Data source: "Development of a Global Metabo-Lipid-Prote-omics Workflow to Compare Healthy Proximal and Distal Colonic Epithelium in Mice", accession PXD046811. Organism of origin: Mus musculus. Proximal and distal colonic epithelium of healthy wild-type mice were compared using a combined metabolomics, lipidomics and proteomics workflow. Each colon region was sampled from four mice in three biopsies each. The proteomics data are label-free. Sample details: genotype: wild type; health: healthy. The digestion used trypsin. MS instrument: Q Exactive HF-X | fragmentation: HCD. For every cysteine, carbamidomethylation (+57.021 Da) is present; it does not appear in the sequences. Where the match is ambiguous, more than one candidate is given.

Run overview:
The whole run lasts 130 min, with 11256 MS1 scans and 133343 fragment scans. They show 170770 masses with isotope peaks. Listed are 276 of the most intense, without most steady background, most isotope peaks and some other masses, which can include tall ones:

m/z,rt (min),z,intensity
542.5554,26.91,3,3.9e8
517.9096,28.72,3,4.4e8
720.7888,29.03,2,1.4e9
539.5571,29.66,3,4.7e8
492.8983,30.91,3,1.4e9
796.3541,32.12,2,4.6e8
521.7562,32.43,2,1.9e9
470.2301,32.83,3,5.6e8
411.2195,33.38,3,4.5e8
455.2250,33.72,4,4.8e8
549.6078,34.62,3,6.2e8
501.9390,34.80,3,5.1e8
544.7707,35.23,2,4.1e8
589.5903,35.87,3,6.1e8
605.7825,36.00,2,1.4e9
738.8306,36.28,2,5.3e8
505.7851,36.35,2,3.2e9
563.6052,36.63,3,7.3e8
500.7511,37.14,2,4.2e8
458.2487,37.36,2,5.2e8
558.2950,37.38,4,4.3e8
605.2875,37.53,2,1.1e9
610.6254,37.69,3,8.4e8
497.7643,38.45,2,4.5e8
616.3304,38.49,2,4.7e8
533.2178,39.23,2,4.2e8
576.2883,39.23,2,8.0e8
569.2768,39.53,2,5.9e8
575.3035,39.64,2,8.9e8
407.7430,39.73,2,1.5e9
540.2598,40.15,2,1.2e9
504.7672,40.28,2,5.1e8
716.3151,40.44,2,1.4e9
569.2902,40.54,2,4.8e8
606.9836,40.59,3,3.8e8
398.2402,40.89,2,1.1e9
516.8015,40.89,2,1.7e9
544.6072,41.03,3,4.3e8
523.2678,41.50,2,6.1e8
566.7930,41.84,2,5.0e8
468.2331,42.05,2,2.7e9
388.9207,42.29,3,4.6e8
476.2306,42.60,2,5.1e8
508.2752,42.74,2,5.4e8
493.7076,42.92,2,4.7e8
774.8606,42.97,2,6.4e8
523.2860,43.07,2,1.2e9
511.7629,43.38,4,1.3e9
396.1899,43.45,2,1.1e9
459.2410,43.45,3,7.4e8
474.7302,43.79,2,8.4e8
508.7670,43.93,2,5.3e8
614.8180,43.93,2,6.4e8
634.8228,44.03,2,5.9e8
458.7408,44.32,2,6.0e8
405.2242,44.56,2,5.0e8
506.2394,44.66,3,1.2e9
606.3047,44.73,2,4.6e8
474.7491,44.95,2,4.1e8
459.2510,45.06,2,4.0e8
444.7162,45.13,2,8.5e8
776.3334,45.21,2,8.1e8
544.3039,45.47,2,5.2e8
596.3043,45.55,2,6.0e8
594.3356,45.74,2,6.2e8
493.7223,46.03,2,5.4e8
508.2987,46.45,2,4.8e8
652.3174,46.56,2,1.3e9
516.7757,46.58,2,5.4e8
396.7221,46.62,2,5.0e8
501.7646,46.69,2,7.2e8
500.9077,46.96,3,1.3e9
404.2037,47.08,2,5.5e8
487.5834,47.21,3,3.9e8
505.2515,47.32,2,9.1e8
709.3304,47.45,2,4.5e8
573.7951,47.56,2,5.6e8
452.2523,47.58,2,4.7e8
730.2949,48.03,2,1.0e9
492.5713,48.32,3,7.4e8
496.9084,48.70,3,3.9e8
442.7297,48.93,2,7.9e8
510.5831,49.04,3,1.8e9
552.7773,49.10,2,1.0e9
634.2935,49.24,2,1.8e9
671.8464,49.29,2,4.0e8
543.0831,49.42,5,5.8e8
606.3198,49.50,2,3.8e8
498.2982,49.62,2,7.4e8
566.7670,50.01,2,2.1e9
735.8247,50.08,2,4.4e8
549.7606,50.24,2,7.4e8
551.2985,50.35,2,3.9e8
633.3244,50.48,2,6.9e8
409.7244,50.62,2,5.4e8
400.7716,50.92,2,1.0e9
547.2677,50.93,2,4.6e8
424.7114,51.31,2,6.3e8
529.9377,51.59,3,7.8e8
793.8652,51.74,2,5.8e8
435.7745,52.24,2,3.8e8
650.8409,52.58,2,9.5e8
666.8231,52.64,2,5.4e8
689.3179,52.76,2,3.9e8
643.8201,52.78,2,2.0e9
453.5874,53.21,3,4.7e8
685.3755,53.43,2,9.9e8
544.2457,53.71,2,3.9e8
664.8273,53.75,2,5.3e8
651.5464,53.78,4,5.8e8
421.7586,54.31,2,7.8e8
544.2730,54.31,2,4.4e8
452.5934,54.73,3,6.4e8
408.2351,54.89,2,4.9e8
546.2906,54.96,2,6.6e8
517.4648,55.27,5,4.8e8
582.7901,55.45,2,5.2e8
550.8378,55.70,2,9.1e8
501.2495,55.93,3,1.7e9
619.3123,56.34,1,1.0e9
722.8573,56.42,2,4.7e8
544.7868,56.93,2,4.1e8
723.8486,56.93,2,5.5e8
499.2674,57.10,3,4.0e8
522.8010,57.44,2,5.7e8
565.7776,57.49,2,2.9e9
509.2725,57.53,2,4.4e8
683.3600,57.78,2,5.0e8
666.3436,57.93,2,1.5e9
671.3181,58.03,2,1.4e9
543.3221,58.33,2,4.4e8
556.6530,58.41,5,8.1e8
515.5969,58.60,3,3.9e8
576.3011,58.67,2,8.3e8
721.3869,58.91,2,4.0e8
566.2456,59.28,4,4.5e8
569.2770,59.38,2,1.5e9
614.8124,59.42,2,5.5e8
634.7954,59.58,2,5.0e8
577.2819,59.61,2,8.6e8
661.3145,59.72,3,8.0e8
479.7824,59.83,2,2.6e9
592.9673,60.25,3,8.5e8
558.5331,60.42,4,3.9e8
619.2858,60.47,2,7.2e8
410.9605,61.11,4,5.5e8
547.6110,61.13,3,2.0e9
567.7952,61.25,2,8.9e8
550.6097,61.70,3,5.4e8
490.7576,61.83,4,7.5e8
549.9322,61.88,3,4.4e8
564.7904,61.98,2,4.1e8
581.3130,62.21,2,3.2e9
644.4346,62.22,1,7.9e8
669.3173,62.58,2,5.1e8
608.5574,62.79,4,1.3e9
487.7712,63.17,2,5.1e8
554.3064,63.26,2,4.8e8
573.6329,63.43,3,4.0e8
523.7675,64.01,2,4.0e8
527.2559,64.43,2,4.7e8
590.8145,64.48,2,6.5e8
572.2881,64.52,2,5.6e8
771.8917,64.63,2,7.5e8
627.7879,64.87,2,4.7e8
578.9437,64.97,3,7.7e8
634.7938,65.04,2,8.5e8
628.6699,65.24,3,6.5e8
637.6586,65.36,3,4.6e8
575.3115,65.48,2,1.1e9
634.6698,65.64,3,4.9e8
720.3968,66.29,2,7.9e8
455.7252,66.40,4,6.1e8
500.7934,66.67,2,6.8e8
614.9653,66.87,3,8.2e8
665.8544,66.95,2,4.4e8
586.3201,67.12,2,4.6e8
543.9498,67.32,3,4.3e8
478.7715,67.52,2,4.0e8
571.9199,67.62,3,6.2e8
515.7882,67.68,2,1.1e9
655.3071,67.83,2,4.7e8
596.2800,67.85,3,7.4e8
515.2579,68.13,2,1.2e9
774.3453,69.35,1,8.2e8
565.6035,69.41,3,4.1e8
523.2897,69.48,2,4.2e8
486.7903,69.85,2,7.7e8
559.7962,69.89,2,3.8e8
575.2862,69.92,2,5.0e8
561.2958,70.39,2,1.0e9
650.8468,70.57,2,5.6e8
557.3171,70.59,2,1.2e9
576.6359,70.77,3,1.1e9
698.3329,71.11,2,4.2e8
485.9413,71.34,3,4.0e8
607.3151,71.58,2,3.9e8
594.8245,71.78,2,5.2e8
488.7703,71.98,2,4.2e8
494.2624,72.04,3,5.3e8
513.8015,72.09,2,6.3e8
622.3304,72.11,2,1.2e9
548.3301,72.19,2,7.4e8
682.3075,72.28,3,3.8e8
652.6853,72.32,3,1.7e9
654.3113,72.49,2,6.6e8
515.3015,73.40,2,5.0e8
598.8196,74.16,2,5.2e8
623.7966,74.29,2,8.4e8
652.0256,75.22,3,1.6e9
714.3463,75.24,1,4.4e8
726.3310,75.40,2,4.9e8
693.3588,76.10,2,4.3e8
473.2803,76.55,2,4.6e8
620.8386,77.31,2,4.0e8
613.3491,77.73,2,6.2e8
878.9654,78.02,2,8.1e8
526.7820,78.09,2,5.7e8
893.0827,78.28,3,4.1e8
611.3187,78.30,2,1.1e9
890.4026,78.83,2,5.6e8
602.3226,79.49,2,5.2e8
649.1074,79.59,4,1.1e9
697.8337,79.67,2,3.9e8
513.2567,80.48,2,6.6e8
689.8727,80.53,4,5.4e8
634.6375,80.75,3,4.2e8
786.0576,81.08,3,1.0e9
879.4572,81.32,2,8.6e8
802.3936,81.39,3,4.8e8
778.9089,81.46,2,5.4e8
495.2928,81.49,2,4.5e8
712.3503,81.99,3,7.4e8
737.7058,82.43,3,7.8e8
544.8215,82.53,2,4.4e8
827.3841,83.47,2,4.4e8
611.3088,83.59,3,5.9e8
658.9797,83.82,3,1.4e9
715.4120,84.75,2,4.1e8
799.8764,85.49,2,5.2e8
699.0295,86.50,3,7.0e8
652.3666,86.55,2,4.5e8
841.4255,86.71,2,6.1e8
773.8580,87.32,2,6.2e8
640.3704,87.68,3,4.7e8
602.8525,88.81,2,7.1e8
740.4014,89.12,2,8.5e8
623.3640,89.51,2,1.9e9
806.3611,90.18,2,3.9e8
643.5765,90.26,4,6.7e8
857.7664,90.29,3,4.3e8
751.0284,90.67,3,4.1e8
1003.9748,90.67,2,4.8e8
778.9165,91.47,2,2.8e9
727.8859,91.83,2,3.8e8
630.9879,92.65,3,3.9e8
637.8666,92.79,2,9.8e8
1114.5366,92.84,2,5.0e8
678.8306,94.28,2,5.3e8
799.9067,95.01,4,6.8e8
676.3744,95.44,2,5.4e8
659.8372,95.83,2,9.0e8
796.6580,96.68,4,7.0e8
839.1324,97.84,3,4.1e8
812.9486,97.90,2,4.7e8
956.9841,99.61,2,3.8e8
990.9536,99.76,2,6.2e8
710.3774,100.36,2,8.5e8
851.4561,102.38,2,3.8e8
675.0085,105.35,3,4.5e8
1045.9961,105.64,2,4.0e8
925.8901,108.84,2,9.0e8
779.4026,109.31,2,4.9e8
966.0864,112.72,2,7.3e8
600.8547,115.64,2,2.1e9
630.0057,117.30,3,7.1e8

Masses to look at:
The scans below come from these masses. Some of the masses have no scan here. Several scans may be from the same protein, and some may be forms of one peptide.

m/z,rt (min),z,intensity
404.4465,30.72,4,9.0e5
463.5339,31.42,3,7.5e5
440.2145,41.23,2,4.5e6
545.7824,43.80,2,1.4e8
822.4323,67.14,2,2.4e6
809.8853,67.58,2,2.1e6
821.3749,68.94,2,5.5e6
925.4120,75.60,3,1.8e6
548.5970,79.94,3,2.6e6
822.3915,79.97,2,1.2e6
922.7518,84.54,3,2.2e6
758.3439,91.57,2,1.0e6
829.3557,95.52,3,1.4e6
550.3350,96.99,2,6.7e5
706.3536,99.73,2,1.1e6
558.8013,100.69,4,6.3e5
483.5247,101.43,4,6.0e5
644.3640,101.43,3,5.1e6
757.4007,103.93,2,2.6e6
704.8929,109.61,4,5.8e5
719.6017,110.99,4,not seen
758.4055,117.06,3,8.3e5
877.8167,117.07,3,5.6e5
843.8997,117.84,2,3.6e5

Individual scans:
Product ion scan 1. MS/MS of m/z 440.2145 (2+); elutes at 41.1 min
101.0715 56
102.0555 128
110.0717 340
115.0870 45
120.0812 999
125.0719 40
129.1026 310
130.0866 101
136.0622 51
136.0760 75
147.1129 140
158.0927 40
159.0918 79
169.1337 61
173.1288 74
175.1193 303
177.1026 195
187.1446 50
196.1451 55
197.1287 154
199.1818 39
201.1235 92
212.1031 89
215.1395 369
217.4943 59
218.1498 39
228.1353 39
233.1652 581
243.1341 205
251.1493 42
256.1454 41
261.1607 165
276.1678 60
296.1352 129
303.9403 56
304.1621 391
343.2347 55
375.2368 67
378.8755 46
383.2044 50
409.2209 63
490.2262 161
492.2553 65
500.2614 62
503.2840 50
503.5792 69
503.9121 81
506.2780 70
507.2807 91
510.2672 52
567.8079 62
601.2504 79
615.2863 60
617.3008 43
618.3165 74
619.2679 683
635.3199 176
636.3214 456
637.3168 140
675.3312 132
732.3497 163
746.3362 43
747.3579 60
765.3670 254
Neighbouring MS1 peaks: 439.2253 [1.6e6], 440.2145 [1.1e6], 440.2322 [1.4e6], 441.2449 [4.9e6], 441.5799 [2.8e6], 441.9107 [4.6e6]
Peak annotations: 175.1193 -> y1 +R, 304.1621 -> y2 +E, 490.2262 -> y4 +AD, 619.2679 -> y5 +E, 732.3497 -> y6 +L, 261.1607 -> b2 +FL, 158.0927 -> y1-NH3, 233.1652 -> a2, 102.0555 -> imm(E), 120.0812 -> imm(F)
Proposed peptide: FLEADER
How sure: firm, 99%
Other contenders: none
Source protein: Geranylgeranyl transferase type-2 subunit alpha (Rabggta, Q9JHK4)

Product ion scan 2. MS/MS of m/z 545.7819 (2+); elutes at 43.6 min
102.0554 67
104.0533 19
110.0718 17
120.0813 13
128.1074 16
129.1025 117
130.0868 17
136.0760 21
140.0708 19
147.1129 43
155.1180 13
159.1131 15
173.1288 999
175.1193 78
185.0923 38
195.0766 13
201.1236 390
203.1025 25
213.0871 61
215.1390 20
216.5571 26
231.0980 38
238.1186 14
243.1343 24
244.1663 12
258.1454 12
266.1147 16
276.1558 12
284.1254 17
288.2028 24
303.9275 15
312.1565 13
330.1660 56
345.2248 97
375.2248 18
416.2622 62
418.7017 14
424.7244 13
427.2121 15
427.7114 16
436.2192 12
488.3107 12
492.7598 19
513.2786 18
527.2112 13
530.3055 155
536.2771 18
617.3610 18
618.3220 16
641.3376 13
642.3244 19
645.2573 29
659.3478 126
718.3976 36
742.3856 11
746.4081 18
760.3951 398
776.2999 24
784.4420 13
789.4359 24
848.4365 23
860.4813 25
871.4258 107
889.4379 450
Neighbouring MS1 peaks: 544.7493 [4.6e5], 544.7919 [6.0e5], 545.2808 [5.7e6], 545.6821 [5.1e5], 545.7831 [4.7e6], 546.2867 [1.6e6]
Peak annotations: 147.1129 -> y1 +K, 276.1558 -> y2 +E, 375.2248 -> y3 +V, 488.3107 -> y4 +I, 718.3976 -> y6 +TE, 789.4359 -> y7 +A, 860.4813 -> y8 +A, 231.0980 -> b2 +ET, 129.1025 -> y1-H2O, 130.0868 -> y1-NH3, 258.1454 -> y2-H2O, 213.0871 -> b2-H2O, 284.1254 -> b3-H2O, 102.0554 -> a1, 203.1025 -> a2
Proposed peptide: ETAATEIVEK
How sure: good, 90%
Other contenders: none
Source protein: Probable proline--tRNA ligase, mitochondrial (Pars2, Q8CFI5)
Another precursor seems to contribute: SLETENAGLR, 2+, precursor 545.28. Ions: 175.1193 -> y1, 201.1236 -> b2, 288.2028 -> y2, 330.1660 -> b3, 345.2248 -> y3, 416.2622 -> y4, 530.3055 -> y5, 659.3478 -> y6, 760.3951 -> y7, 889.4379 -> y8

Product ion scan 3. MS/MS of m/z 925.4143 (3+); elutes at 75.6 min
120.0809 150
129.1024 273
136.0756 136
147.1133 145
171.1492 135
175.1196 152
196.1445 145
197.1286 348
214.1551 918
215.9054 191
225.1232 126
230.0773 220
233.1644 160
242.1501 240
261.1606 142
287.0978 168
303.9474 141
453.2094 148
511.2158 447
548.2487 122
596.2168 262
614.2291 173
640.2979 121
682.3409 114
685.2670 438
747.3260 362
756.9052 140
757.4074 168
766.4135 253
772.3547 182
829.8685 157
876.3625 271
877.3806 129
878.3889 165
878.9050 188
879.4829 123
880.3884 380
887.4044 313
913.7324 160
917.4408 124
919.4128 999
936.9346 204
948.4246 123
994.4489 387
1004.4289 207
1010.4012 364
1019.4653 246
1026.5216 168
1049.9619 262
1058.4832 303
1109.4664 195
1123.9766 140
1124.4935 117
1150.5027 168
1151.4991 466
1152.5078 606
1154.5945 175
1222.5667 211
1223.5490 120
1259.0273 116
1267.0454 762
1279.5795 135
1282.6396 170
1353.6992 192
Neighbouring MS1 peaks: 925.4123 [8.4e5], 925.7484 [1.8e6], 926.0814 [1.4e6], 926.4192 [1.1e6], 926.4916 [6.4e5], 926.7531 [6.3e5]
Peak annotations: 175.1196 -> y1 +R, 747.3260 -> y6, 876.3625 -> y7 +E, 1004.4289 -> y8 +Q, 1151.4991 -> y9 +F, 1279.5795 -> y10 +K, 640.2979 -> y10²⁺, 772.3547 -> y12²⁺ +TY, 829.8685 -> y13²⁺ +D, 880.3884 -> y14²⁺ +T, 936.9346 -> y15²⁺ +I, 994.4489 -> y16²⁺ +D, 1058.4832 -> y17²⁺ +Q, 1152.5078 -> y19²⁺ +GM, 1267.0454 -> y22²⁺ +GGD, 242.1501 -> b2 +QI, 1049.9619 -> y17-NH3²⁺, 225.1232 -> b2-NH3, 453.2094 -> b5-H2O, 511.2158 -> b6-NH3, 877.3806 -> b16-NH3²⁺, 214.1551 -> a2, 919.4128 -> precursor-H2O³⁺, 230.0773 -> int. GGD, 287.0978 -> int. GGDG, 120.0809 -> imm(F), 136.0756 -> imm(Y)
Proposed peptide: QIGGDGMQDITDTYKFQEGQEEER
How sure: firm, 99%
Other contenders: none
Source protein: Coagulation factor XIII A chain (F13a1, Q8BH61)

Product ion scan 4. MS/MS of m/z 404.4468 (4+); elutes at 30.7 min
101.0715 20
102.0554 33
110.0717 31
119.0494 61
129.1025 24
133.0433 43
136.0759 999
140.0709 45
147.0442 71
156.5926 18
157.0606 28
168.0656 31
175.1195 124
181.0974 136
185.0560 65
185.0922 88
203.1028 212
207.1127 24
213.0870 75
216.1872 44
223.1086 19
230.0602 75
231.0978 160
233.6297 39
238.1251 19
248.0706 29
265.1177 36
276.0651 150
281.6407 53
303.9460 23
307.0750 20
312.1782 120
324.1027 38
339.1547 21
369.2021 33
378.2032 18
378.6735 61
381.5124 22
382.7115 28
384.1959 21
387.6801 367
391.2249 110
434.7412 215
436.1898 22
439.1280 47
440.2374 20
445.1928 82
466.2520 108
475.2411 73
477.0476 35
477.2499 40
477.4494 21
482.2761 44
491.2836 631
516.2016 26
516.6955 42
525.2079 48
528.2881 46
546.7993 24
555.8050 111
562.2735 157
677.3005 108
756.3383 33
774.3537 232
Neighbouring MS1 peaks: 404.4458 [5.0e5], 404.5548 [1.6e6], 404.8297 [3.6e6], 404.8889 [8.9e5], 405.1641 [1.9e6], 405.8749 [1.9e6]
Peak annotations: 175.1195 -> y1 +R, 312.1782 -> y2 +H, 156.5926 -> y2²⁺, 369.2021 -> y3 +G, 466.2520 -> y4 +P, 233.6297 -> y4²⁺, 265.1177 -> a2, 101.0715 -> imm(Q), 102.0554 -> imm(E), 110.0717 -> imm(H), 136.0759 -> imm(Y)
Proposed peptide: YENLRDEQTPGHR
How sure: good, 90%
Other contenders: none
Source protein: Unconventional myosin-Vb (Myo5b, P21271)
Another precursor seems to contribute: YCDPDSYHR, 3+, precursor 404.83. Ions: 324.1027 -> b2, 439.1280 -> b3, 475.2411 -> y3, 562.2735 -> y4, 677.3005 -> y5, 774.3537 -> y6

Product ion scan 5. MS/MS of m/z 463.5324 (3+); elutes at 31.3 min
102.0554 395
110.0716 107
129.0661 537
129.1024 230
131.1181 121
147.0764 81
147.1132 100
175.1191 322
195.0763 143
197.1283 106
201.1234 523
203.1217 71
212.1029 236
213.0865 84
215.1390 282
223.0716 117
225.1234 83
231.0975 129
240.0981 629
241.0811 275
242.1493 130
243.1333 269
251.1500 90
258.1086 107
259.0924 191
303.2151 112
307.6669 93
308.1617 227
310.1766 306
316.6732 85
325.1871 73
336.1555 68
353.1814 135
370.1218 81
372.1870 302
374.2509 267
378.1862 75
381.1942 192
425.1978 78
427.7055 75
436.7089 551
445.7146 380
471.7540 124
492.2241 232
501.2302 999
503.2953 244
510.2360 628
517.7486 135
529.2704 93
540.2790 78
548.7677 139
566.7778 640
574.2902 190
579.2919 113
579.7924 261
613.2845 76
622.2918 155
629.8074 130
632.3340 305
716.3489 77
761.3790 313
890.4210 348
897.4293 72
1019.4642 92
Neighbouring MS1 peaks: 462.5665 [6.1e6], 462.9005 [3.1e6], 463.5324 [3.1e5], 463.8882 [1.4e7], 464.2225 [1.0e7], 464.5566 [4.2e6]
Peak annotations: nothing assigned
Proposed peptide: unknown

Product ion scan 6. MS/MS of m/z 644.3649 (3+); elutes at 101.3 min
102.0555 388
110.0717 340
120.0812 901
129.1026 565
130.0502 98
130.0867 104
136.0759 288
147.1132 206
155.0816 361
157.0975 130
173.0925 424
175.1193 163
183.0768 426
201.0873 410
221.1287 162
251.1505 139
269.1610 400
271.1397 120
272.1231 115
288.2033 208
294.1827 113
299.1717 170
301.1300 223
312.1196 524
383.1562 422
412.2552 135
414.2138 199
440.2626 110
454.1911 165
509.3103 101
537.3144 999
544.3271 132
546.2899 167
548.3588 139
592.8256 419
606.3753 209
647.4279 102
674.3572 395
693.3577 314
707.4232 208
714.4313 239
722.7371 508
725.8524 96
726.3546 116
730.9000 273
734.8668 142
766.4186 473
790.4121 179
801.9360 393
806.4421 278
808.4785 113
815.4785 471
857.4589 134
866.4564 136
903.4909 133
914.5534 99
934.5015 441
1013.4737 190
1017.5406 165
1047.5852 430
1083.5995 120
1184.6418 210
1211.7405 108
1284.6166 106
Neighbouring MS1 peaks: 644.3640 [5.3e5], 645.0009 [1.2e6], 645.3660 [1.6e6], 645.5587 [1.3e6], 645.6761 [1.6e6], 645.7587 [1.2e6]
Peak annotations: 147.1132 -> y1 +K, 294.1827 -> y2 +F, 544.3271 -> y4 +HL, 714.4313 -> y6 +AV, 815.4785 -> y7 +T, 914.5534 -> y8 +V, 157.0975 -> b2 +GV, 271.1397 -> b3 +N, 790.4121 -> b7, 903.4909 -> b8 +L, 1017.5406 -> b9 +N, 130.0867 -> y1-NH3, 129.1026 -> a2, 110.0717 -> imm(H), 120.0812 -> imm(F), 136.0759 -> imm(Y)
Proposed peptide: GVNLKDYLNVTAVHLFK
How sure: firm, 99%
Other contenders: none
Source protein: Coagulation factor XIII A chain (F13a1, Q8BH61)
Another precursor seems to contribute: DNHLLGTFDLTGIPPAPR, 3+, precursor 645.34. Ions: 175.1193 -> y1, 440.2626 -> y4, 537.3144 -> y5, 707.4232 -> y7, 1013.4737 -> b9

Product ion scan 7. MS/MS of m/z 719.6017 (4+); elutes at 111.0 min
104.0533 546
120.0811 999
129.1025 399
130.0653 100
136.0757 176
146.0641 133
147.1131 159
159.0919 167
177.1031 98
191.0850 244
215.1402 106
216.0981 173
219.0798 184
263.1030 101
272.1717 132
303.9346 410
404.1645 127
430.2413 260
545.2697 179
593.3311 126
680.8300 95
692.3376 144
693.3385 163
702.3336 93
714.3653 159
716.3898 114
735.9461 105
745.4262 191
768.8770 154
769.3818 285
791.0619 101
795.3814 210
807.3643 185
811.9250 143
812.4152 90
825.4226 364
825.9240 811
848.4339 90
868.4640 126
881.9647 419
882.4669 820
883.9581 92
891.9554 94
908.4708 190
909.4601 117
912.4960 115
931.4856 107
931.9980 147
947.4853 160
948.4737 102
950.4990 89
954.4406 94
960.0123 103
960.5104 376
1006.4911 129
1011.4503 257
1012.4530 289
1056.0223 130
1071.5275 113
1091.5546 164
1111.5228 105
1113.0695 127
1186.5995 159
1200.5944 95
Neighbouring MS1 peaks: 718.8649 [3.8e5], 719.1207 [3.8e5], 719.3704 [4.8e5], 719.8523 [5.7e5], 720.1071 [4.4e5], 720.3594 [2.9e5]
Peak annotations: 147.1131 -> y1 +K, 593.3311 -> y5, 795.3814 -> y7 +SD, 908.4708 -> y8 +L, 1071.5275 -> y9 +Y, 1200.5944 -> y10 +E, 714.3653 -> y12²⁺ +KV, 1006.4911 -> y17²⁺, 1056.0223 -> y18²⁺ +V, 791.0619 -> y20³⁺ +FI, 848.4339 -> y22³⁺ +TA, 219.0798 -> b2 +MS, 129.1025 -> y1-H2O, 191.0850 -> a2, 104.0533 -> imm(M), 120.0811 -> imm(F), 136.0757 -> imm(Y)
Proposed peptide: MSNTAFIVNHFADKVEYLSDGFLEK
How sure: good, 90%
Other contenders: none
Source protein: Unconventional myosin-Vb (Myo5b, P21271)

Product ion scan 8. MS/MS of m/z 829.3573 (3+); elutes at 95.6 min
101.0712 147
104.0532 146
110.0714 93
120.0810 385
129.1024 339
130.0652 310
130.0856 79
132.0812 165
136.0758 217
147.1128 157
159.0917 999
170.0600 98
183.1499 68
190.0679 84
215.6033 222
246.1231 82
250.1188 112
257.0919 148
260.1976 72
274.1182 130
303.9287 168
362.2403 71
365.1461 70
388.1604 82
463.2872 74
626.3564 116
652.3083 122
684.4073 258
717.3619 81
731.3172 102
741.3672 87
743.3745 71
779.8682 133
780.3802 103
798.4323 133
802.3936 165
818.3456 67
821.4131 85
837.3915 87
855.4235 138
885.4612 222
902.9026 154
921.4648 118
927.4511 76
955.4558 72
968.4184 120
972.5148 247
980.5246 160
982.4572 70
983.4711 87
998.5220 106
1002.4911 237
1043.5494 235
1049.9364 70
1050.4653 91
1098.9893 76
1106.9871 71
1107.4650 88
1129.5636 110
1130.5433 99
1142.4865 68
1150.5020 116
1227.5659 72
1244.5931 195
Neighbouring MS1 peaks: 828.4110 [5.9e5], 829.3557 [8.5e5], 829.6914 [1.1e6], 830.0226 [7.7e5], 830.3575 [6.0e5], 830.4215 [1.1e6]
Peak annotations: 147.1128 -> y1 +K, 362.2403 -> y3 +SK, 463.2872 -> y4 +T, 626.3564 -> y5 +Y, 741.3672 -> y6 +D, 855.4235 -> y7 +N, 1002.4911 -> y8 +F, 1130.5433 -> y9 +Q, 1244.5931 -> y10 +N, 779.8682 -> y12²⁺ +WQ, 837.3915 -> y13²⁺ +D, 902.9026 -> y14²⁺ +M, 968.4184 -> y15²⁺ +M, 1049.9364 -> y16²⁺ +Y, 1106.9871 -> y17²⁺ +N, 1150.5020 -> y18²⁺ +S, 274.1182 -> b2 +WS, 388.1604 -> b3 +N, 129.1024 -> y1-H2O, 130.0856 -> y1-NH3, 1227.5659 -> y10-NH3, 246.1231 -> a2, 365.1461 -> int. SNY, 101.0712 -> imm(Q), 104.0532 -> imm(M), 120.0810 -> imm(F), 136.0758 -> imm(Y), 159.0917 -> imm(W)
Proposed peptide: WSNYMMDWQNQFNDYTSKK
How sure: firm, 99%
Other contenders: none
Source protein: Cholinesterase (Bche, Q03311)

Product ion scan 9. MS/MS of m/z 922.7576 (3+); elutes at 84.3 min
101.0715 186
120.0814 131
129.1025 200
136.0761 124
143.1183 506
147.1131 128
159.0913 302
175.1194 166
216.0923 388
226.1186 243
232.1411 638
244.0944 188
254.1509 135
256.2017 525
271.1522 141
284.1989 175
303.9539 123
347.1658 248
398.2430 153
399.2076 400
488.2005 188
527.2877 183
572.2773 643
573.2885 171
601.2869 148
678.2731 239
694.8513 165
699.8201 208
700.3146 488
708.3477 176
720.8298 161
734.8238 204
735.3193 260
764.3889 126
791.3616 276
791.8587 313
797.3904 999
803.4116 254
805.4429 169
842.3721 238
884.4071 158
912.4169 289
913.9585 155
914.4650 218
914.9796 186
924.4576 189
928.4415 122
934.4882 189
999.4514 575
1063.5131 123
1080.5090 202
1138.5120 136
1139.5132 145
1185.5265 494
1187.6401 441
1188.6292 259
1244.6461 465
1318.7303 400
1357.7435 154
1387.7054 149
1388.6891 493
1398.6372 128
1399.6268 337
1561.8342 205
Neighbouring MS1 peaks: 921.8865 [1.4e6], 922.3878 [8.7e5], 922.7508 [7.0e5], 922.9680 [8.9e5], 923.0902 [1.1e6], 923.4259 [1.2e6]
Peak annotations: 175.1194 -> y1 +R, 232.1411 -> y2 +G, 347.1658 -> y3 +N(deam), 572.2773 -> y5 +PQ, 797.3904 -> y7 +PQ, 912.4169 -> y8 +D, 999.4514 -> y9 +S, 1185.5265 -> y10 +W, 271.1522 -> b2 +NR, 399.2076 -> b3 +Q, 708.3477 -> b6 +PPD, 1080.5090 -> b10, 678.2731 -> b12²⁺ +CD, 734.8238 -> b13²⁺ +L, 791.3616 -> b14²⁺ +L, 884.4071 -> b15²⁺ +W, 101.0715 -> imm(Q), 159.0913 -> imm(W), 735.3193 -> b13²⁺ 13C, 791.8587 -> b14²⁺ 13C
Proposed peptide: NRQPPDSGPMCDLLWSDPQPQN(deam)GR
How sure: good, 90%
Other contenders: none
Source protein: Serine/threonine-protein phosphatase 5 (Ppp5c, Q60676)

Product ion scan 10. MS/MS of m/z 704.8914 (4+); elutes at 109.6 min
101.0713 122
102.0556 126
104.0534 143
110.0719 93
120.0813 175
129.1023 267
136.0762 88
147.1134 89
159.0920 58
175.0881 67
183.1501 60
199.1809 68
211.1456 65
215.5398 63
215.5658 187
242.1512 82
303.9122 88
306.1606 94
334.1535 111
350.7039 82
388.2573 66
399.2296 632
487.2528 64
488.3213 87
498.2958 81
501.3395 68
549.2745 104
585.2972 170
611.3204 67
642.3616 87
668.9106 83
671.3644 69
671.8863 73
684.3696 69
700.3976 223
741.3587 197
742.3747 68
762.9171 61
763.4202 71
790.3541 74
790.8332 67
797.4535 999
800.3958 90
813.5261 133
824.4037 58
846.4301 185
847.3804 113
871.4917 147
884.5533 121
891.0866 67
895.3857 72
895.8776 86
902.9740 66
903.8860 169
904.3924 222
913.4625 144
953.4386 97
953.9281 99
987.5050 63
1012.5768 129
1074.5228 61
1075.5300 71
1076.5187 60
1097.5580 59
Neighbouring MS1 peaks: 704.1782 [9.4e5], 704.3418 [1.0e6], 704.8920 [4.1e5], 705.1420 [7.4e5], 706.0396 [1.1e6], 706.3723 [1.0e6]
Peak annotations: 147.1134 -> y1 +K, 388.2573 -> y3 +QL, 501.3395 -> y4 +L, 813.5261 -> y7 +AQL, 884.5533 -> y8 +A, 611.3204 -> b12²⁺, 741.3587 -> b14²⁺ +ME, 846.4301 -> b16²⁺ +PL, 902.9740 -> b17²⁺ +I, 129.1023 -> y1-H2O, 498.2958 -> y9-NH3²⁺, 700.3976 -> precursor-H2O⁴⁺, 101.0713 -> imm(Q), 102.0556 -> imm(E), 104.0534 -> imm(M), 110.0719 -> imm(H)
Proposed peptide: GKNLHQSGAVQTMEPLIQAAQLLQLK
How sure: good, 90%
Other contenders: none
Source protein: Unconventional myosin-Vb (Myo5b, P21271)

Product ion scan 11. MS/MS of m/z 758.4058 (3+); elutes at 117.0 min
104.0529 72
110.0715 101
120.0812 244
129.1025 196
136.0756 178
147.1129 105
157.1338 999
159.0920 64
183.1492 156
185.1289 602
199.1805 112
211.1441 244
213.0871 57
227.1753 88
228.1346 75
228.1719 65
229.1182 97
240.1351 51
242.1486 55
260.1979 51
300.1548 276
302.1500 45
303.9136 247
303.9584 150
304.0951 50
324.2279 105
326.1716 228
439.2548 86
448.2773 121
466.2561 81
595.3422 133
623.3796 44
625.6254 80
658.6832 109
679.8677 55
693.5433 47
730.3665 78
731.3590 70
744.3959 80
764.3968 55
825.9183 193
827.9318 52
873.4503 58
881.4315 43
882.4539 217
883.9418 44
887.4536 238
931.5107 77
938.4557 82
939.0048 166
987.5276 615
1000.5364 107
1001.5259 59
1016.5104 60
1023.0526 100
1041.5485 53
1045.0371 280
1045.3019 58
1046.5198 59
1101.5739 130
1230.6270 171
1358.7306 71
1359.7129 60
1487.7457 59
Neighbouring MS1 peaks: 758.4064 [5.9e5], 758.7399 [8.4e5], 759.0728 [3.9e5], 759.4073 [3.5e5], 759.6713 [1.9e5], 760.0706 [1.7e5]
Peak annotations: 147.1129 -> y1 +K, 260.1979 -> y2 +L, 448.2773 -> y4 +ST, 595.3422 -> y5 +F, 887.4536 -> y7 +EY, 1000.5364 -> y8 +L, 1101.5739 -> y9 +T, 1230.6270 -> y10 +E, 1358.7306 -> y11 +K, 679.8677 -> y11²⁺, 1487.7457 -> y12 +E, 744.3959 -> y12²⁺, 825.9183 -> y13²⁺ +Y, 882.4539 -> y14²⁺ +L, 939.0048 -> y15²⁺ +L, 987.5276 -> y16²⁺ +P, 1045.0371 -> y17²⁺ +D, 185.1289 -> b2 +AL, 300.1548 -> b3 +D, 623.3796 -> b6 +PLL, 129.1025 -> y1-H2O, 873.4503 -> y14-H2O²⁺, 157.1338 -> a2, 183.1492 -> int. PL-CO, 199.1805 -> int. LL-CO, 211.1441 -> int. PL, 213.0871 -> int. DP, 227.1753 -> int. LL, 229.1182 -> int. LD, 324.2279 -> int. PLL, 326.1716 -> int. LDP, 439.2548 -> int. LDPL, 120.0812 -> imm(F), 136.0756 -> imm(Y)
Proposed peptide: ALDPLLYEKETLEYFSTLK
How sure: firm, 99%
Other contenders: none
Source protein: Geranylgeranyl transferase type-2 subunit alpha (Rabggta, Q9JHK4)

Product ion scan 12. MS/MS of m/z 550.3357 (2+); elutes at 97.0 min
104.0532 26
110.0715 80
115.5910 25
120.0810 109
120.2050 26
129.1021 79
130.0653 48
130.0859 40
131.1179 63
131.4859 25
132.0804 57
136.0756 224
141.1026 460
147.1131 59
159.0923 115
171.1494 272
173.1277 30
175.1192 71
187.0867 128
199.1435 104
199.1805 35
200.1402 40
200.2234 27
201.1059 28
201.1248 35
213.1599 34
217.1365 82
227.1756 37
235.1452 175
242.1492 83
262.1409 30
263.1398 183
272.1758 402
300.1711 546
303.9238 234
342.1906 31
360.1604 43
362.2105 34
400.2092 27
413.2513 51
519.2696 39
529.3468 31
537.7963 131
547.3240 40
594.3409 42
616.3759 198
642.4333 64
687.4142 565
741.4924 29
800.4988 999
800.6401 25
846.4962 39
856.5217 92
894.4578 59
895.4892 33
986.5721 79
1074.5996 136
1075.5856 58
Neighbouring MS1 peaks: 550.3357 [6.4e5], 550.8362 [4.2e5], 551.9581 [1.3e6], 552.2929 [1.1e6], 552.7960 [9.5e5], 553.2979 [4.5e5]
Peak annotations: 175.1192 -> y1 +R, 529.3468 -> y4 +QLL, 616.3759 -> y5 +S, 687.4142 -> y6 +A, 800.4988 -> y7 +I, 986.5721 -> y8 +W, 300.1711 -> b2 +IW, 413.2513 -> b3 +I, 272.1758 -> a2, 199.1805 -> int. LL-CO, 227.1756 -> int. LL, 242.1492 -> int. QL, 159.0923 -> imm(W)
Proposed peptide: IWIASQLLR
How sure: firm, 99%
Other contenders: none
Source protein: TRAF-type zinc finger domain-containing protein 1 (Trafd1, Q3UDK1)

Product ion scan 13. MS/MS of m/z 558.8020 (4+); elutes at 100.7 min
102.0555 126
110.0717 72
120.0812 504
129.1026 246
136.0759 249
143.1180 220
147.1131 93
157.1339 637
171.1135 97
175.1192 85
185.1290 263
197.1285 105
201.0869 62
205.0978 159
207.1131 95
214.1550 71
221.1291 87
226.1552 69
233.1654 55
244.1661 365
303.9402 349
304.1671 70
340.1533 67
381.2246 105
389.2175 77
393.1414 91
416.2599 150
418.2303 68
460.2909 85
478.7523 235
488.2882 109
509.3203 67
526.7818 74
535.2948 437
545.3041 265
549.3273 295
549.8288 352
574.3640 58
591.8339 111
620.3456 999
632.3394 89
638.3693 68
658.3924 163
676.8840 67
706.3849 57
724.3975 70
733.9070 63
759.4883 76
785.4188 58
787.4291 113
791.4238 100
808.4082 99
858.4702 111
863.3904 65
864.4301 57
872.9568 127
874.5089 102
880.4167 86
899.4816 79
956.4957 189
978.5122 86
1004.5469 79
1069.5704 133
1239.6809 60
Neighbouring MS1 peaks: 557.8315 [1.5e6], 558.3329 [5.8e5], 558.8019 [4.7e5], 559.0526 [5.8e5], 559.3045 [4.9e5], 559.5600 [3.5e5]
Peak annotations: 147.1131 -> y1 +K, 244.1661 -> y2 +P, 381.2246 -> y3 +H, 509.3203 -> y4 +K, 638.3693 -> y5 +E, 899.4816 -> y7 +NF, 956.4957 -> y8 +G, 478.7523 -> y8²⁺, 1069.5704 -> y9 +L, 535.2948 -> y9²⁺, 591.8339 -> y10²⁺ +I, 1239.6809 -> y11 +G, 620.3456 -> y11²⁺, 676.8840 -> y12²⁺ +I, 733.9070 -> y13²⁺ +N, 791.4238 -> y14²⁺ +D, 872.9568 -> y15²⁺ +Y, 185.1290 -> b2 +AL, 389.2175 -> b4 +FG, 488.2882 -> b5 +V, 880.4167 -> b8 +YDN, 129.1026 -> y1-H2O, 226.1552 -> y2-H2O, 526.7818 -> y9-NH3²⁺, 864.4301 -> y15-NH3²⁺, 863.3904 -> b8-NH3, 157.1339 -> a2, 460.2909 -> a5, 143.1180 -> int. IG-CO, 171.1135 -> int. IG, 205.0978 -> int. FG, 304.1671 -> int. FGV, 393.1414 -> int. YDN, 102.0555 -> imm(E), 110.0717 -> imm(H), 120.0812 -> imm(F), 136.0759 -> imm(Y)
Proposed peptide: ALFGVYDNIGILGNFEKHPK
How sure: firm, 99%
Other contenders: none
Source protein: Large ribosomal subunit protein mL51 (Mrpl51, Q9CPY1)

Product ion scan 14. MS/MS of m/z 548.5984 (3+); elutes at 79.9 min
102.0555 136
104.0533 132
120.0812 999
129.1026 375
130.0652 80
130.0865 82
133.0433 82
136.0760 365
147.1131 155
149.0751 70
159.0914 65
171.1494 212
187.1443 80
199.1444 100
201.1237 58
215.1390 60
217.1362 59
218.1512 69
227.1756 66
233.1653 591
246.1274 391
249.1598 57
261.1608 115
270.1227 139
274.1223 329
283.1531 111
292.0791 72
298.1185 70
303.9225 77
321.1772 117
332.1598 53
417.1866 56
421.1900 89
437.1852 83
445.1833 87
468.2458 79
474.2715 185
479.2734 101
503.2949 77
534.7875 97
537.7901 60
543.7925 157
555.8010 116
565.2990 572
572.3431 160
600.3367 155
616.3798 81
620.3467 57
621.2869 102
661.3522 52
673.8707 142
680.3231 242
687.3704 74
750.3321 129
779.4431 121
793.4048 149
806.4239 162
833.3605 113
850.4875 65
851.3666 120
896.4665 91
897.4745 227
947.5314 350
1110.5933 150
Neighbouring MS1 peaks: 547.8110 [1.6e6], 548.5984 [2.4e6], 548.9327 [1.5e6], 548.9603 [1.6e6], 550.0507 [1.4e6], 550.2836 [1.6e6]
Peak annotations: 147.1131 -> y1 +K, 321.1772 -> y3 +SS, 468.2458 -> y4 +F, 565.2990 -> y5 +P, 283.1531 -> y5²⁺, 680.3231 -> y6 +D, 793.4048 -> y7 +L, 621.2869 -> b5, 750.3321 -> b6 +E, 129.1026 -> y1-H2O, 130.0865 -> y1-NH3, 833.3605 -> b7-H2O, 417.1866 -> b7-H2O²⁺, 332.1598 -> int. PFS, 102.0555 -> imm(E), 120.0812 -> imm(F)
Proposed peptide: KESFEETLDPFSSK
How sure: firm, 99%
Other contenders: none
Source protein: Coagulation factor XIII A chain (F13a1, Q8BH61)
Another precursor seems to contribute: FICIYPAYLNNKK, 3+, precursor 548.63. Ions: 261.1608 -> b2, 421.1900 -> b3, 503.2949 -> y4, 616.3798 -> y5, 779.4431 -> y6, 947.5314 -> y8, 1110.5933 -> y9

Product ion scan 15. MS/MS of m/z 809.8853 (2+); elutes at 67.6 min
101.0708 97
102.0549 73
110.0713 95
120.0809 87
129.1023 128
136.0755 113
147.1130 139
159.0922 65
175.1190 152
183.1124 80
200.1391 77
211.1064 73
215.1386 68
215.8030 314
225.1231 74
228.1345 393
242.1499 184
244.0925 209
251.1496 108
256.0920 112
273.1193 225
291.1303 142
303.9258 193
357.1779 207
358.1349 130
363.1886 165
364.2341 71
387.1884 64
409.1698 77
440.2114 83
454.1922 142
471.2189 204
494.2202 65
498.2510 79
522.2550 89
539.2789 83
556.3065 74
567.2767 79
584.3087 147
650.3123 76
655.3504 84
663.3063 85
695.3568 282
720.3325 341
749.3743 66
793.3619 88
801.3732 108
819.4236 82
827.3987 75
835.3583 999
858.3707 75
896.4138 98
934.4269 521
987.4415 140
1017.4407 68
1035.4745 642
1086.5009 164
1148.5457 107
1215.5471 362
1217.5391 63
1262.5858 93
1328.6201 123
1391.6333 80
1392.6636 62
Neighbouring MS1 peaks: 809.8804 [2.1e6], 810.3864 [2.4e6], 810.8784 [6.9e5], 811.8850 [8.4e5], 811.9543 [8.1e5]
Peak annotations: 291.1303 -> y3 +QGS, 251.1496 -> b2 +HI, 364.2341 -> b3 +L, 655.3504 -> b5 +YQ, 827.3987 -> b7 +GD, 987.4415 -> b8 +C, 494.2202 -> b8²⁺, 1086.5009 -> b9 +V, 1215.5471 -> b10 +E, 1328.6201 -> b11 +L, 273.1193 -> y3-H2O, 387.1884 -> y4-NH3, 695.3568 -> b6-NH3, 720.3325 -> b12-NH3²⁺, 801.3732 -> precursor-NH3²⁺, 101.0708 -> imm(Q), 102.0549 -> imm(E), 110.0713 -> imm(H), 136.0755 -> imm(Y)
Proposed peptide: HILYQGDCVELQGS
How sure: good, 90%
Other contenders: none
Source protein: 7-methylguanosine phosphate-specific 5'-nucleotidase (Nt5c3b, Q3UFY7)

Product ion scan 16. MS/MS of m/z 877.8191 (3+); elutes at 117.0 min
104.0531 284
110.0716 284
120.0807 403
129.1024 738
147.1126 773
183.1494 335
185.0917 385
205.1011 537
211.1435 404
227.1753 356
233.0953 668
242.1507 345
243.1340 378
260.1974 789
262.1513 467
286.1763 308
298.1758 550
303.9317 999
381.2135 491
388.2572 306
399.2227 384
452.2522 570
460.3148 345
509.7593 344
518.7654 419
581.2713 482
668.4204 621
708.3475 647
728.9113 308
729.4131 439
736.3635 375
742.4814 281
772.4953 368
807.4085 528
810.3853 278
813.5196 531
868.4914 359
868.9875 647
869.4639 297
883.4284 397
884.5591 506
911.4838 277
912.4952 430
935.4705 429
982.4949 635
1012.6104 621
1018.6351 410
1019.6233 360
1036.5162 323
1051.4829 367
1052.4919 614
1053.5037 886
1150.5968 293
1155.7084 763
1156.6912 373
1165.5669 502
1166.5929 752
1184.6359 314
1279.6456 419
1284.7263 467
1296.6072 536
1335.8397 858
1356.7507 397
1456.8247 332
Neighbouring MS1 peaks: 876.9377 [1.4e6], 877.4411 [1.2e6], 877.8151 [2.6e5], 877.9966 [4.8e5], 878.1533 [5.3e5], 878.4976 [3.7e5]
Relative to scan 10, this peptide measures about 185.10 Da lighter. Shared peaks include scan 10's y1, y3, y7 and y8. Moved by the same mass, divided by the ion's charge: that scan's b12²⁺ to 518.7654 (b10²⁺ here).
Peak annotations: 147.1126 -> y1 +K, 260.1974 -> y2 +L, 388.2572 -> y3 +Q, 742.4814 -> y6 +QLL, 813.5196 -> y7 +A, 884.5591 -> y8 +A, 1012.6104 -> y9 +Q, 1335.8397 -> y12 +PLI, 668.4204 -> y12²⁺, 708.3475 -> b7, 807.4085 -> b8 +V, 935.4705 -> b9 +Q, 1036.5162 -> b10 +T, 518.7654 -> b10²⁺, 1296.6072 -> b12 +ME, 129.1024 -> y1-H2O, 509.7593 -> b10-H2O²⁺, 104.0531 -> imm(M), 110.0716 -> imm(H)
Proposed peptide: NLHQSGAVQTMEPLIQAAQLLQLK
How sure: firm, 99%
Other contenders: none
Source protein: Unconventional myosin-Vb (Myo5b, P21271)

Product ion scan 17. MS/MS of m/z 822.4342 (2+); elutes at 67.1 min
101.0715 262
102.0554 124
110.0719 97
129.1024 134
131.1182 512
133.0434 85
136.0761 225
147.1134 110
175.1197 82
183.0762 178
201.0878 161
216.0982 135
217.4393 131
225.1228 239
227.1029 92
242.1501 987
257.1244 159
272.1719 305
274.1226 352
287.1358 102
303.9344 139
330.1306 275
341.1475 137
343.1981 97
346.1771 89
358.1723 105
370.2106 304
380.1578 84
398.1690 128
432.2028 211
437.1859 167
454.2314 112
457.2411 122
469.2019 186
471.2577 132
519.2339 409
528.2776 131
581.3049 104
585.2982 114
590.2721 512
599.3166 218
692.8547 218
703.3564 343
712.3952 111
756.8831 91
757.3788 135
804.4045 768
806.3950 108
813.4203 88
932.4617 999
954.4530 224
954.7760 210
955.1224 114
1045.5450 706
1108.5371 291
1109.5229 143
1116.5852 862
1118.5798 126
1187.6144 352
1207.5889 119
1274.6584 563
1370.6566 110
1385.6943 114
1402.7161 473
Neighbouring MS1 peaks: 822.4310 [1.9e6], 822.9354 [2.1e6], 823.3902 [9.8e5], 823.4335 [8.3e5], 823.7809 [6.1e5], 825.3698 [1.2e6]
Peak annotations: 175.1197 -> y1 +R, 272.1719 -> y2 +P, 432.2028 -> y3 +C, 519.2339 -> y4 +S, 590.2721 -> y5 +A, 703.3564 -> y6 +L, 804.4045 -> y7 +T, 932.4617 -> y8 +Q, 1045.5450 -> y9 +L, 1116.5852 -> y10 +A, 1187.6144 -> y11 +A, 1274.6584 -> y12 +S, 1402.7161 -> y13 +Q, 242.1501 -> b2 +LQ, 370.2106 -> b3 +Q, 457.2411 -> b4 +S, 528.2776 -> b5 +A, 599.3166 -> b6 +A, 712.3952 -> b7 +L, 1385.6943 -> y13-NH3, 692.8547 -> y13-H2O²⁺, 756.8831 -> y14-H2O²⁺, 757.3788 -> y14-NH3²⁺, 225.1228 -> b2-NH3, 581.3049 -> b6-H2O, 813.4203 -> precursor-H2O²⁺, 216.0982 -> int. QS, 257.1244 -> int. QQ, 287.1358 -> int. QSA, 343.1981 -> int. LQT, 358.1723 -> int. QSAA, 101.0715 -> imm(Q), 133.0434 -> imm(C(cam))
Proposed peptide: LQQSAALQTLASCPR
How sure: firm, 99%
Other contenders: none
Source protein: Geranylgeranyl transferase type-2 subunit alpha (Rabggta, Q9JHK4)

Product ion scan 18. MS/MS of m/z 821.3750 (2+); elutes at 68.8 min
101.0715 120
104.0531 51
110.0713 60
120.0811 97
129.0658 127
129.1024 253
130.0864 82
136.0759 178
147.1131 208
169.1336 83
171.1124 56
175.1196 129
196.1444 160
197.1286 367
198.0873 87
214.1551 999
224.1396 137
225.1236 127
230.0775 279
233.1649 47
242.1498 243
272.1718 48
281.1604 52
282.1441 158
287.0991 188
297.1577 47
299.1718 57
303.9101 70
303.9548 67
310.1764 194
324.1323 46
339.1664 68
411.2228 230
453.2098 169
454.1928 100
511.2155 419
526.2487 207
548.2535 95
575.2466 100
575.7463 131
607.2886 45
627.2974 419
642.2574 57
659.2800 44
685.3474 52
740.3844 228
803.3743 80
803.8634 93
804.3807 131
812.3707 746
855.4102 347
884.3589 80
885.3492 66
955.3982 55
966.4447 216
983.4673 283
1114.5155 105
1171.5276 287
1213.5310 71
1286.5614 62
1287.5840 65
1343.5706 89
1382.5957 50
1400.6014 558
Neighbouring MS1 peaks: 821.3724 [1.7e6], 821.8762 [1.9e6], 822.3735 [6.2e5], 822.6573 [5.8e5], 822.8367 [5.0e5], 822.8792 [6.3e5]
Peak annotations: 147.1131 -> y1 +K, 310.1764 -> y2 +Y, 411.2228 -> y3 +T, 526.2487 -> y4 +D, 627.2974 -> y5 +T, 740.3844 -> y6 +I, 855.4102 -> y7 +D, 983.4673 -> y8 +Q, 1114.5155 -> y9 +M, 1171.5276 -> y10 +G, 1286.5614 -> y11 +D, 1343.5706 -> y12 +G, 1400.6014 -> y13 +G, 242.1498 -> b2 +QI, 299.1718 -> b3 +G, 659.2800 -> b7, 129.1024 -> y1-H2O, 130.0864 -> y1-NH3, 966.4447 -> y8-NH3, 1382.5957 -> y13-H2O, 224.1396 -> b2-H2O, 225.1236 -> b2-NH3, 281.1604 -> b3-H2O, 282.1441 -> b3-NH3, 339.1664 -> b4-NH3, 453.2098 -> b5-H2O, 454.1928 -> b5-NH3, 511.2155 -> b6-NH3, 642.2574 -> b7-NH3, 884.3589 -> b9-H2O, 885.3492 -> b9-NH3, 1213.5310 -> b12-H2O, 101.0715 -> a1, 214.1551 -> a2, 812.3707 -> precursor-H2O²⁺, 171.1124 -> int. IG, 230.0775 -> int. GGD, 287.0991 -> int. GGDG, 104.0531 -> imm(M), 136.0759 -> imm(Y)
Proposed peptide: QIGGDGMQDITDTYK
How sure: firm, 99%
Other contenders: none
Source protein: Coagulation factor XIII A chain (F13a1, Q8BH61)

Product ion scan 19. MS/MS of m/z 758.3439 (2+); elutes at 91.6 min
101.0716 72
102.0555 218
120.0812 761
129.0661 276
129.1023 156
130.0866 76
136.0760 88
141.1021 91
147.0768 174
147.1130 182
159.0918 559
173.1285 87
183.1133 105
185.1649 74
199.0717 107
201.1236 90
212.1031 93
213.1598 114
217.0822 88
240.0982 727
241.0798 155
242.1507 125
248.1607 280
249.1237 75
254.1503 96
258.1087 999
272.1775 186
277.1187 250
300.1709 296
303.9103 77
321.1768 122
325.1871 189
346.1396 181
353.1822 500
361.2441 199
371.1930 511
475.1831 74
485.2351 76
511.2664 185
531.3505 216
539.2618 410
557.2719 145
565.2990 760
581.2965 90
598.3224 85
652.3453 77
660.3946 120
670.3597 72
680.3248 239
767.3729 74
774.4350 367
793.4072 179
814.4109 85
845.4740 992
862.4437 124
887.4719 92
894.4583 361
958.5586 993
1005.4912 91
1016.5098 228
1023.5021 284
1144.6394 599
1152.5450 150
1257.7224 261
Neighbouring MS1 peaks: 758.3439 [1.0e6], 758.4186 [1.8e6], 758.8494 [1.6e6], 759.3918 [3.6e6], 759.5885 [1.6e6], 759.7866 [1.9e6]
Relative to scan 14, this peptide measures about 128.10 Da lighter. Recurring here: that scan's y1, y3, y5, y6 and y7.
Peak annotations: 147.1130 -> y1 +K, 321.1768 -> y3 +SS, 565.2990 -> y5 +PF, 680.3248 -> y6 +D, 793.4072 -> y7 +L, 894.4583 -> y8 +T, 1023.5021 -> y9 +E, 1152.5450 -> y10 +E, 217.0822 -> b2 +ES, 129.1023 -> y1-H2O, 130.0866 -> y1-NH3, 1005.4912 -> y9-H2O, 199.0717 -> b2-H2O, 346.1396 -> b3-H2O, 475.1831 -> b4-H2O, 102.0555 -> a1, 120.0812 -> imm(F)
Proposed peptide: ESFEETLDPFSSK
How sure: firm, 99%
Other contenders: none
Source protein: Coagulation factor XIII A chain (F13a1, Q8BH61)
Another precursor seems to contribute: EQLWLANEGLITK, 2+, precursor 757.91. Ions: 248.1607 -> y2, 258.1087 -> b2, 361.2441 -> y3, 371.1930 -> b3, 531.3505 -> y5, 557.2719 -> b4, 660.3946 -> y6, 670.3597 -> b5, 774.4350 -> y7, 845.4740 -> y8, 958.5586 -> y9, 1144.6394 -> y10, 1257.7224 -> y11

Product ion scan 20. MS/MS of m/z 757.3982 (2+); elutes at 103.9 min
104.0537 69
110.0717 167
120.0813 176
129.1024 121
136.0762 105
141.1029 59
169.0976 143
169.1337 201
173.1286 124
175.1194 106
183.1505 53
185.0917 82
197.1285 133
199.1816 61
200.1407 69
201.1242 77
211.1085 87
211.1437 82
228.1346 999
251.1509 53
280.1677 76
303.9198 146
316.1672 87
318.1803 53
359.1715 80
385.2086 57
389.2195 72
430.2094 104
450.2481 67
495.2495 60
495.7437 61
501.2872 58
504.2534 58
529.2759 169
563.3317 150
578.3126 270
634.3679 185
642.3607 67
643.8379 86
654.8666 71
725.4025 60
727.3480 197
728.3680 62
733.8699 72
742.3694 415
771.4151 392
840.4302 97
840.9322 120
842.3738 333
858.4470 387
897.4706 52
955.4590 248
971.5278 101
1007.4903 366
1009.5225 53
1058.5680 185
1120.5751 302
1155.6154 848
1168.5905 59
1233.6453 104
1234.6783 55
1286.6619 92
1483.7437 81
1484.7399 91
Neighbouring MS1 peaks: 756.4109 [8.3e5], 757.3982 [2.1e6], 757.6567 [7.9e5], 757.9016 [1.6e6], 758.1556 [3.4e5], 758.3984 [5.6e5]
Peak annotations: 175.1194 -> y1 +R, 771.4151 -> y6, 858.4470 -> y7 +S, 971.5278 -> y8 +L, 1058.5680 -> y9 +S, 1155.6154 -> y10 +P, 578.3126 -> y10²⁺, 1286.6619 -> y11 +M, 643.8379 -> y11²⁺, 228.1346 -> b2 +IN, 359.1715 -> b3 +M, 840.4302 -> b8, 211.1085 -> b2-NH3, 200.1407 -> a2, 385.2086 -> int. PSLS, 104.0537 -> imm(M)
Proposed peptide: INMPSLSPAELWR
How sure: firm, 99%
Other contenders: none
Source protein: Probable proline--tRNA ligase, mitochondrial (Pars2, Q8CFI5)

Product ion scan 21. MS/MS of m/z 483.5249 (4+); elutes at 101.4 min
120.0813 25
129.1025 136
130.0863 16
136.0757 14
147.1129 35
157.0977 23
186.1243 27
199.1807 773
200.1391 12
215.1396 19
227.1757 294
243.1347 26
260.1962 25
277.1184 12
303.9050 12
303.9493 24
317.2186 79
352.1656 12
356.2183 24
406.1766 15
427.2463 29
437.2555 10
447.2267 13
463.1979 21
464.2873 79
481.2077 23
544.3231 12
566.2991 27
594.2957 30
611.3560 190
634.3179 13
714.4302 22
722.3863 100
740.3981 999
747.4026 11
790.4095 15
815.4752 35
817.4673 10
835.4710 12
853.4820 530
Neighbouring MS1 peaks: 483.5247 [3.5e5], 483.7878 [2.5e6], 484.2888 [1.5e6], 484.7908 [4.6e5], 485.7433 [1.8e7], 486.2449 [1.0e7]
The same neutral mass as scan 6, at another charge and at about the same time. The peaks in common include that scan's b2, b7, y1, y4, y6 and y7.
Peak annotations: 147.1129 -> y1 +K, 544.3231 -> y4 +HLF, 215.1396 -> y5³⁺ +V, 714.4302 -> y6 +A, 815.4752 -> y7 +T, 157.0977 -> b2 +GV, 790.4095 -> b7, 130.0863 -> y1-NH3, 129.1025 -> a2, 120.0813 -> imm(F), 136.0757 -> imm(Y)
Proposed peptide: GVNLKDYLNVTAVHLFK
How sure: good, 90%
Other contenders: none
Source protein: Coagulation factor XIII A chain (F13a1, Q8BH61)
Another precursor seems to contribute: ILEFFGLK, 2+, precursor 483.79. Ions: 227.1757 -> b2, 260.1962 -> y2, 317.2186 -> y3, 356.2183 -> b3, 464.2873 -> y4, 611.3560 -> y5, 740.3981 -> y6, 853.4820 -> y7

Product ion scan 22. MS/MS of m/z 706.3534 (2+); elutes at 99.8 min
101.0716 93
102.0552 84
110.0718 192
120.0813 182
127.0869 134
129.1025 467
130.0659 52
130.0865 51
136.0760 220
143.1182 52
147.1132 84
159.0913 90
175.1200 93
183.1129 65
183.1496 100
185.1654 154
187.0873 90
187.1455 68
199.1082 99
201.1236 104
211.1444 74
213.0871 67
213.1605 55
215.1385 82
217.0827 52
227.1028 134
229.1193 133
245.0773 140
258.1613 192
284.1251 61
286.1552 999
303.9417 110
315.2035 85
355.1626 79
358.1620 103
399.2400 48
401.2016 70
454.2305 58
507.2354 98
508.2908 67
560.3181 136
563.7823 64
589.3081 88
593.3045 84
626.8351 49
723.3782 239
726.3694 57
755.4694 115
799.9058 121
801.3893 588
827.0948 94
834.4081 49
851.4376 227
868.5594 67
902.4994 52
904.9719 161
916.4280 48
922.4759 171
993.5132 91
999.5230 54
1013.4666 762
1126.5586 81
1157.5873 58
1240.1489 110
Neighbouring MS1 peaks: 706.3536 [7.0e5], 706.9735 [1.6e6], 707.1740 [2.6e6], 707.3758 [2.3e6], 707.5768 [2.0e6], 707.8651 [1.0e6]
Peak annotations: 175.1200 -> y1 +R, 589.3081 -> y4 +EVW, 801.3893 -> y6 +PD, 401.2016 -> y6²⁺, 916.4280 -> y7 +D, 1013.4666 -> y8 +P, 507.2354 -> y8²⁺, 1126.5586 -> y9 +I, 563.7823 -> y9²⁺, 286.1552 -> b2 +VW, 399.2400 -> b3 +I, 593.3045 -> b5-H2O, 258.1613 -> a2, 102.0552 -> imm(E), 159.0913 -> imm(W)
Proposed peptide: VWIPDPDEVWR
How sure: firm, 99%
Other contenders: none
Source protein: Unconventional myosin-Vb (Myo5b, P21271)

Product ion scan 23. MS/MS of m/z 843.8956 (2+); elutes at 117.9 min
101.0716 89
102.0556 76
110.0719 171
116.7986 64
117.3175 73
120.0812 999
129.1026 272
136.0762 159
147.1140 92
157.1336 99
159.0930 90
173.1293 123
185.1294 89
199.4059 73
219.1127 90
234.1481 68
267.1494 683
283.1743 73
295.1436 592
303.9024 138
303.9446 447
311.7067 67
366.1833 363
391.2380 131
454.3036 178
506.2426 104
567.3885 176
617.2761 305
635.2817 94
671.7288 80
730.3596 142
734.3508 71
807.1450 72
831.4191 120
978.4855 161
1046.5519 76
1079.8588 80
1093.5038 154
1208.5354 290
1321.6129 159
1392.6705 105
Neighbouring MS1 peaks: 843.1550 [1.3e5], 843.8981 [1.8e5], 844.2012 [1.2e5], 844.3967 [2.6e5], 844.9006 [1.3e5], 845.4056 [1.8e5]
Peak annotations: 147.1140 -> y1 +K, 617.2761 -> y4 +CYF, 730.3596 -> y5 +I, 831.4191 -> y6 +T, 978.4855 -> y7 +F, 1093.5038 -> y8 +D, 1208.5354 -> y9 +D, 1321.6129 -> y10 +L, 1392.6705 -> y11 +A, 295.1436 -> b2 +FF, 366.1833 -> b3 +A, 129.1026 -> y1-H2O, 267.1494 -> a2, 157.1336 -> int. AL-CO, 185.1294 -> int. AL, 219.1127 -> int. FA, 120.0812 -> imm(F), 136.0762 -> imm(Y)
Proposed peptide: FFALDDFTICYFK
How sure: firm, 99%
Other contenders: none
Source protein: Pleckstrin homology domain-containing family A member 2 (Plekha2, Q9ERS5)

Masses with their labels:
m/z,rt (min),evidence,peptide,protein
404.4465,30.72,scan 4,YENLRDEQTPGHR,Myo5b
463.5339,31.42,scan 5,not assigned,-
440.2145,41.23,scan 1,FLEADER,Rabggta
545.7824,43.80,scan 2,ETAATEIVEK,Pars2
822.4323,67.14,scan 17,LQQSAALQTLASCPR,Rabggta
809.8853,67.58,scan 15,HILYQGDCVELQGS,Nt5c3b
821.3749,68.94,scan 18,QIGGDGMQDITDTYK,F13a1
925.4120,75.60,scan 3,QIGGDGMQDITDTYKFQEGQEEER,F13a1
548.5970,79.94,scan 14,KESFEETLDPFSSK,F13a1
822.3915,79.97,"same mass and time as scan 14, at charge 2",KESFEETLDPFSSK,F13a1
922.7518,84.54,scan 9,NRQPPDSGPMCDLLWSDPQPQN(deam)GR,Ppp5c
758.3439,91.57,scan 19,ESFEETLDPFSSK,F13a1
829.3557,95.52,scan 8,WSNYMMDWQNQFNDYTSKK,Bche
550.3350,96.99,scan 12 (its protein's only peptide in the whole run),IWIASQLLR,Trafd1 (rests on one peptide)
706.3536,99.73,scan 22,VWIPDPDEVWR,Myo5b
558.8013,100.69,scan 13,ALFGVYDNIGILGNFEKHPK,Mrpl51
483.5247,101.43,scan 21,GVNLKDYLNVTAVHLFK,F13a1
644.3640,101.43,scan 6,GVNLKDYLNVTAVHLFK,F13a1
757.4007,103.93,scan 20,INMPSLSPAELWR,Pars2
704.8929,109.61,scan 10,GKNLHQSGAVQTMEPLIQAAQLLQLK,Myo5b
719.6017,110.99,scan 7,MSNTAFIVNHFADKVEYLSDGFLEK,Myo5b
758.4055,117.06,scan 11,ALDPLLYEKETLEYFSTLK,Rabggta
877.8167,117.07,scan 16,NLHQSGAVQTMEPLIQAAQLLQLK,Myo5b
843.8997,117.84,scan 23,FFALDDFTICYFK,Plekha2

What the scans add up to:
- Scans 1, 11 and 17: 3 peptides of Geranylgeranyl transferase type-2 subunit alpha (Rabggta, Q9JHK4). These scans cover residues 135-141, 394-412 and 520-534 of its 567 residues.
- Scans 2 and 20: 2 peptides of Probable proline--tRNA ligase, mitochondrial (Pars2, Q8CFI5). These scans cover residues 117-129 and 383-392 of its 475 residues.
- Scans 3, 6, 14, 18, 19 and 21: 5 peptides of Coagulation factor XIII A chain (F13a1, Q8BH61). These scans cover residues 39-55, 469-492 and 571-584 of its 732 residues.
- Scans 4, 7, 10, 16 and 22: 5 peptides of Unconventional myosin-Vb (Myo5b, P21271). These scans cover residues 13-23, 543-567, 1083-1095 and 1695-1720 of its 1818 residues.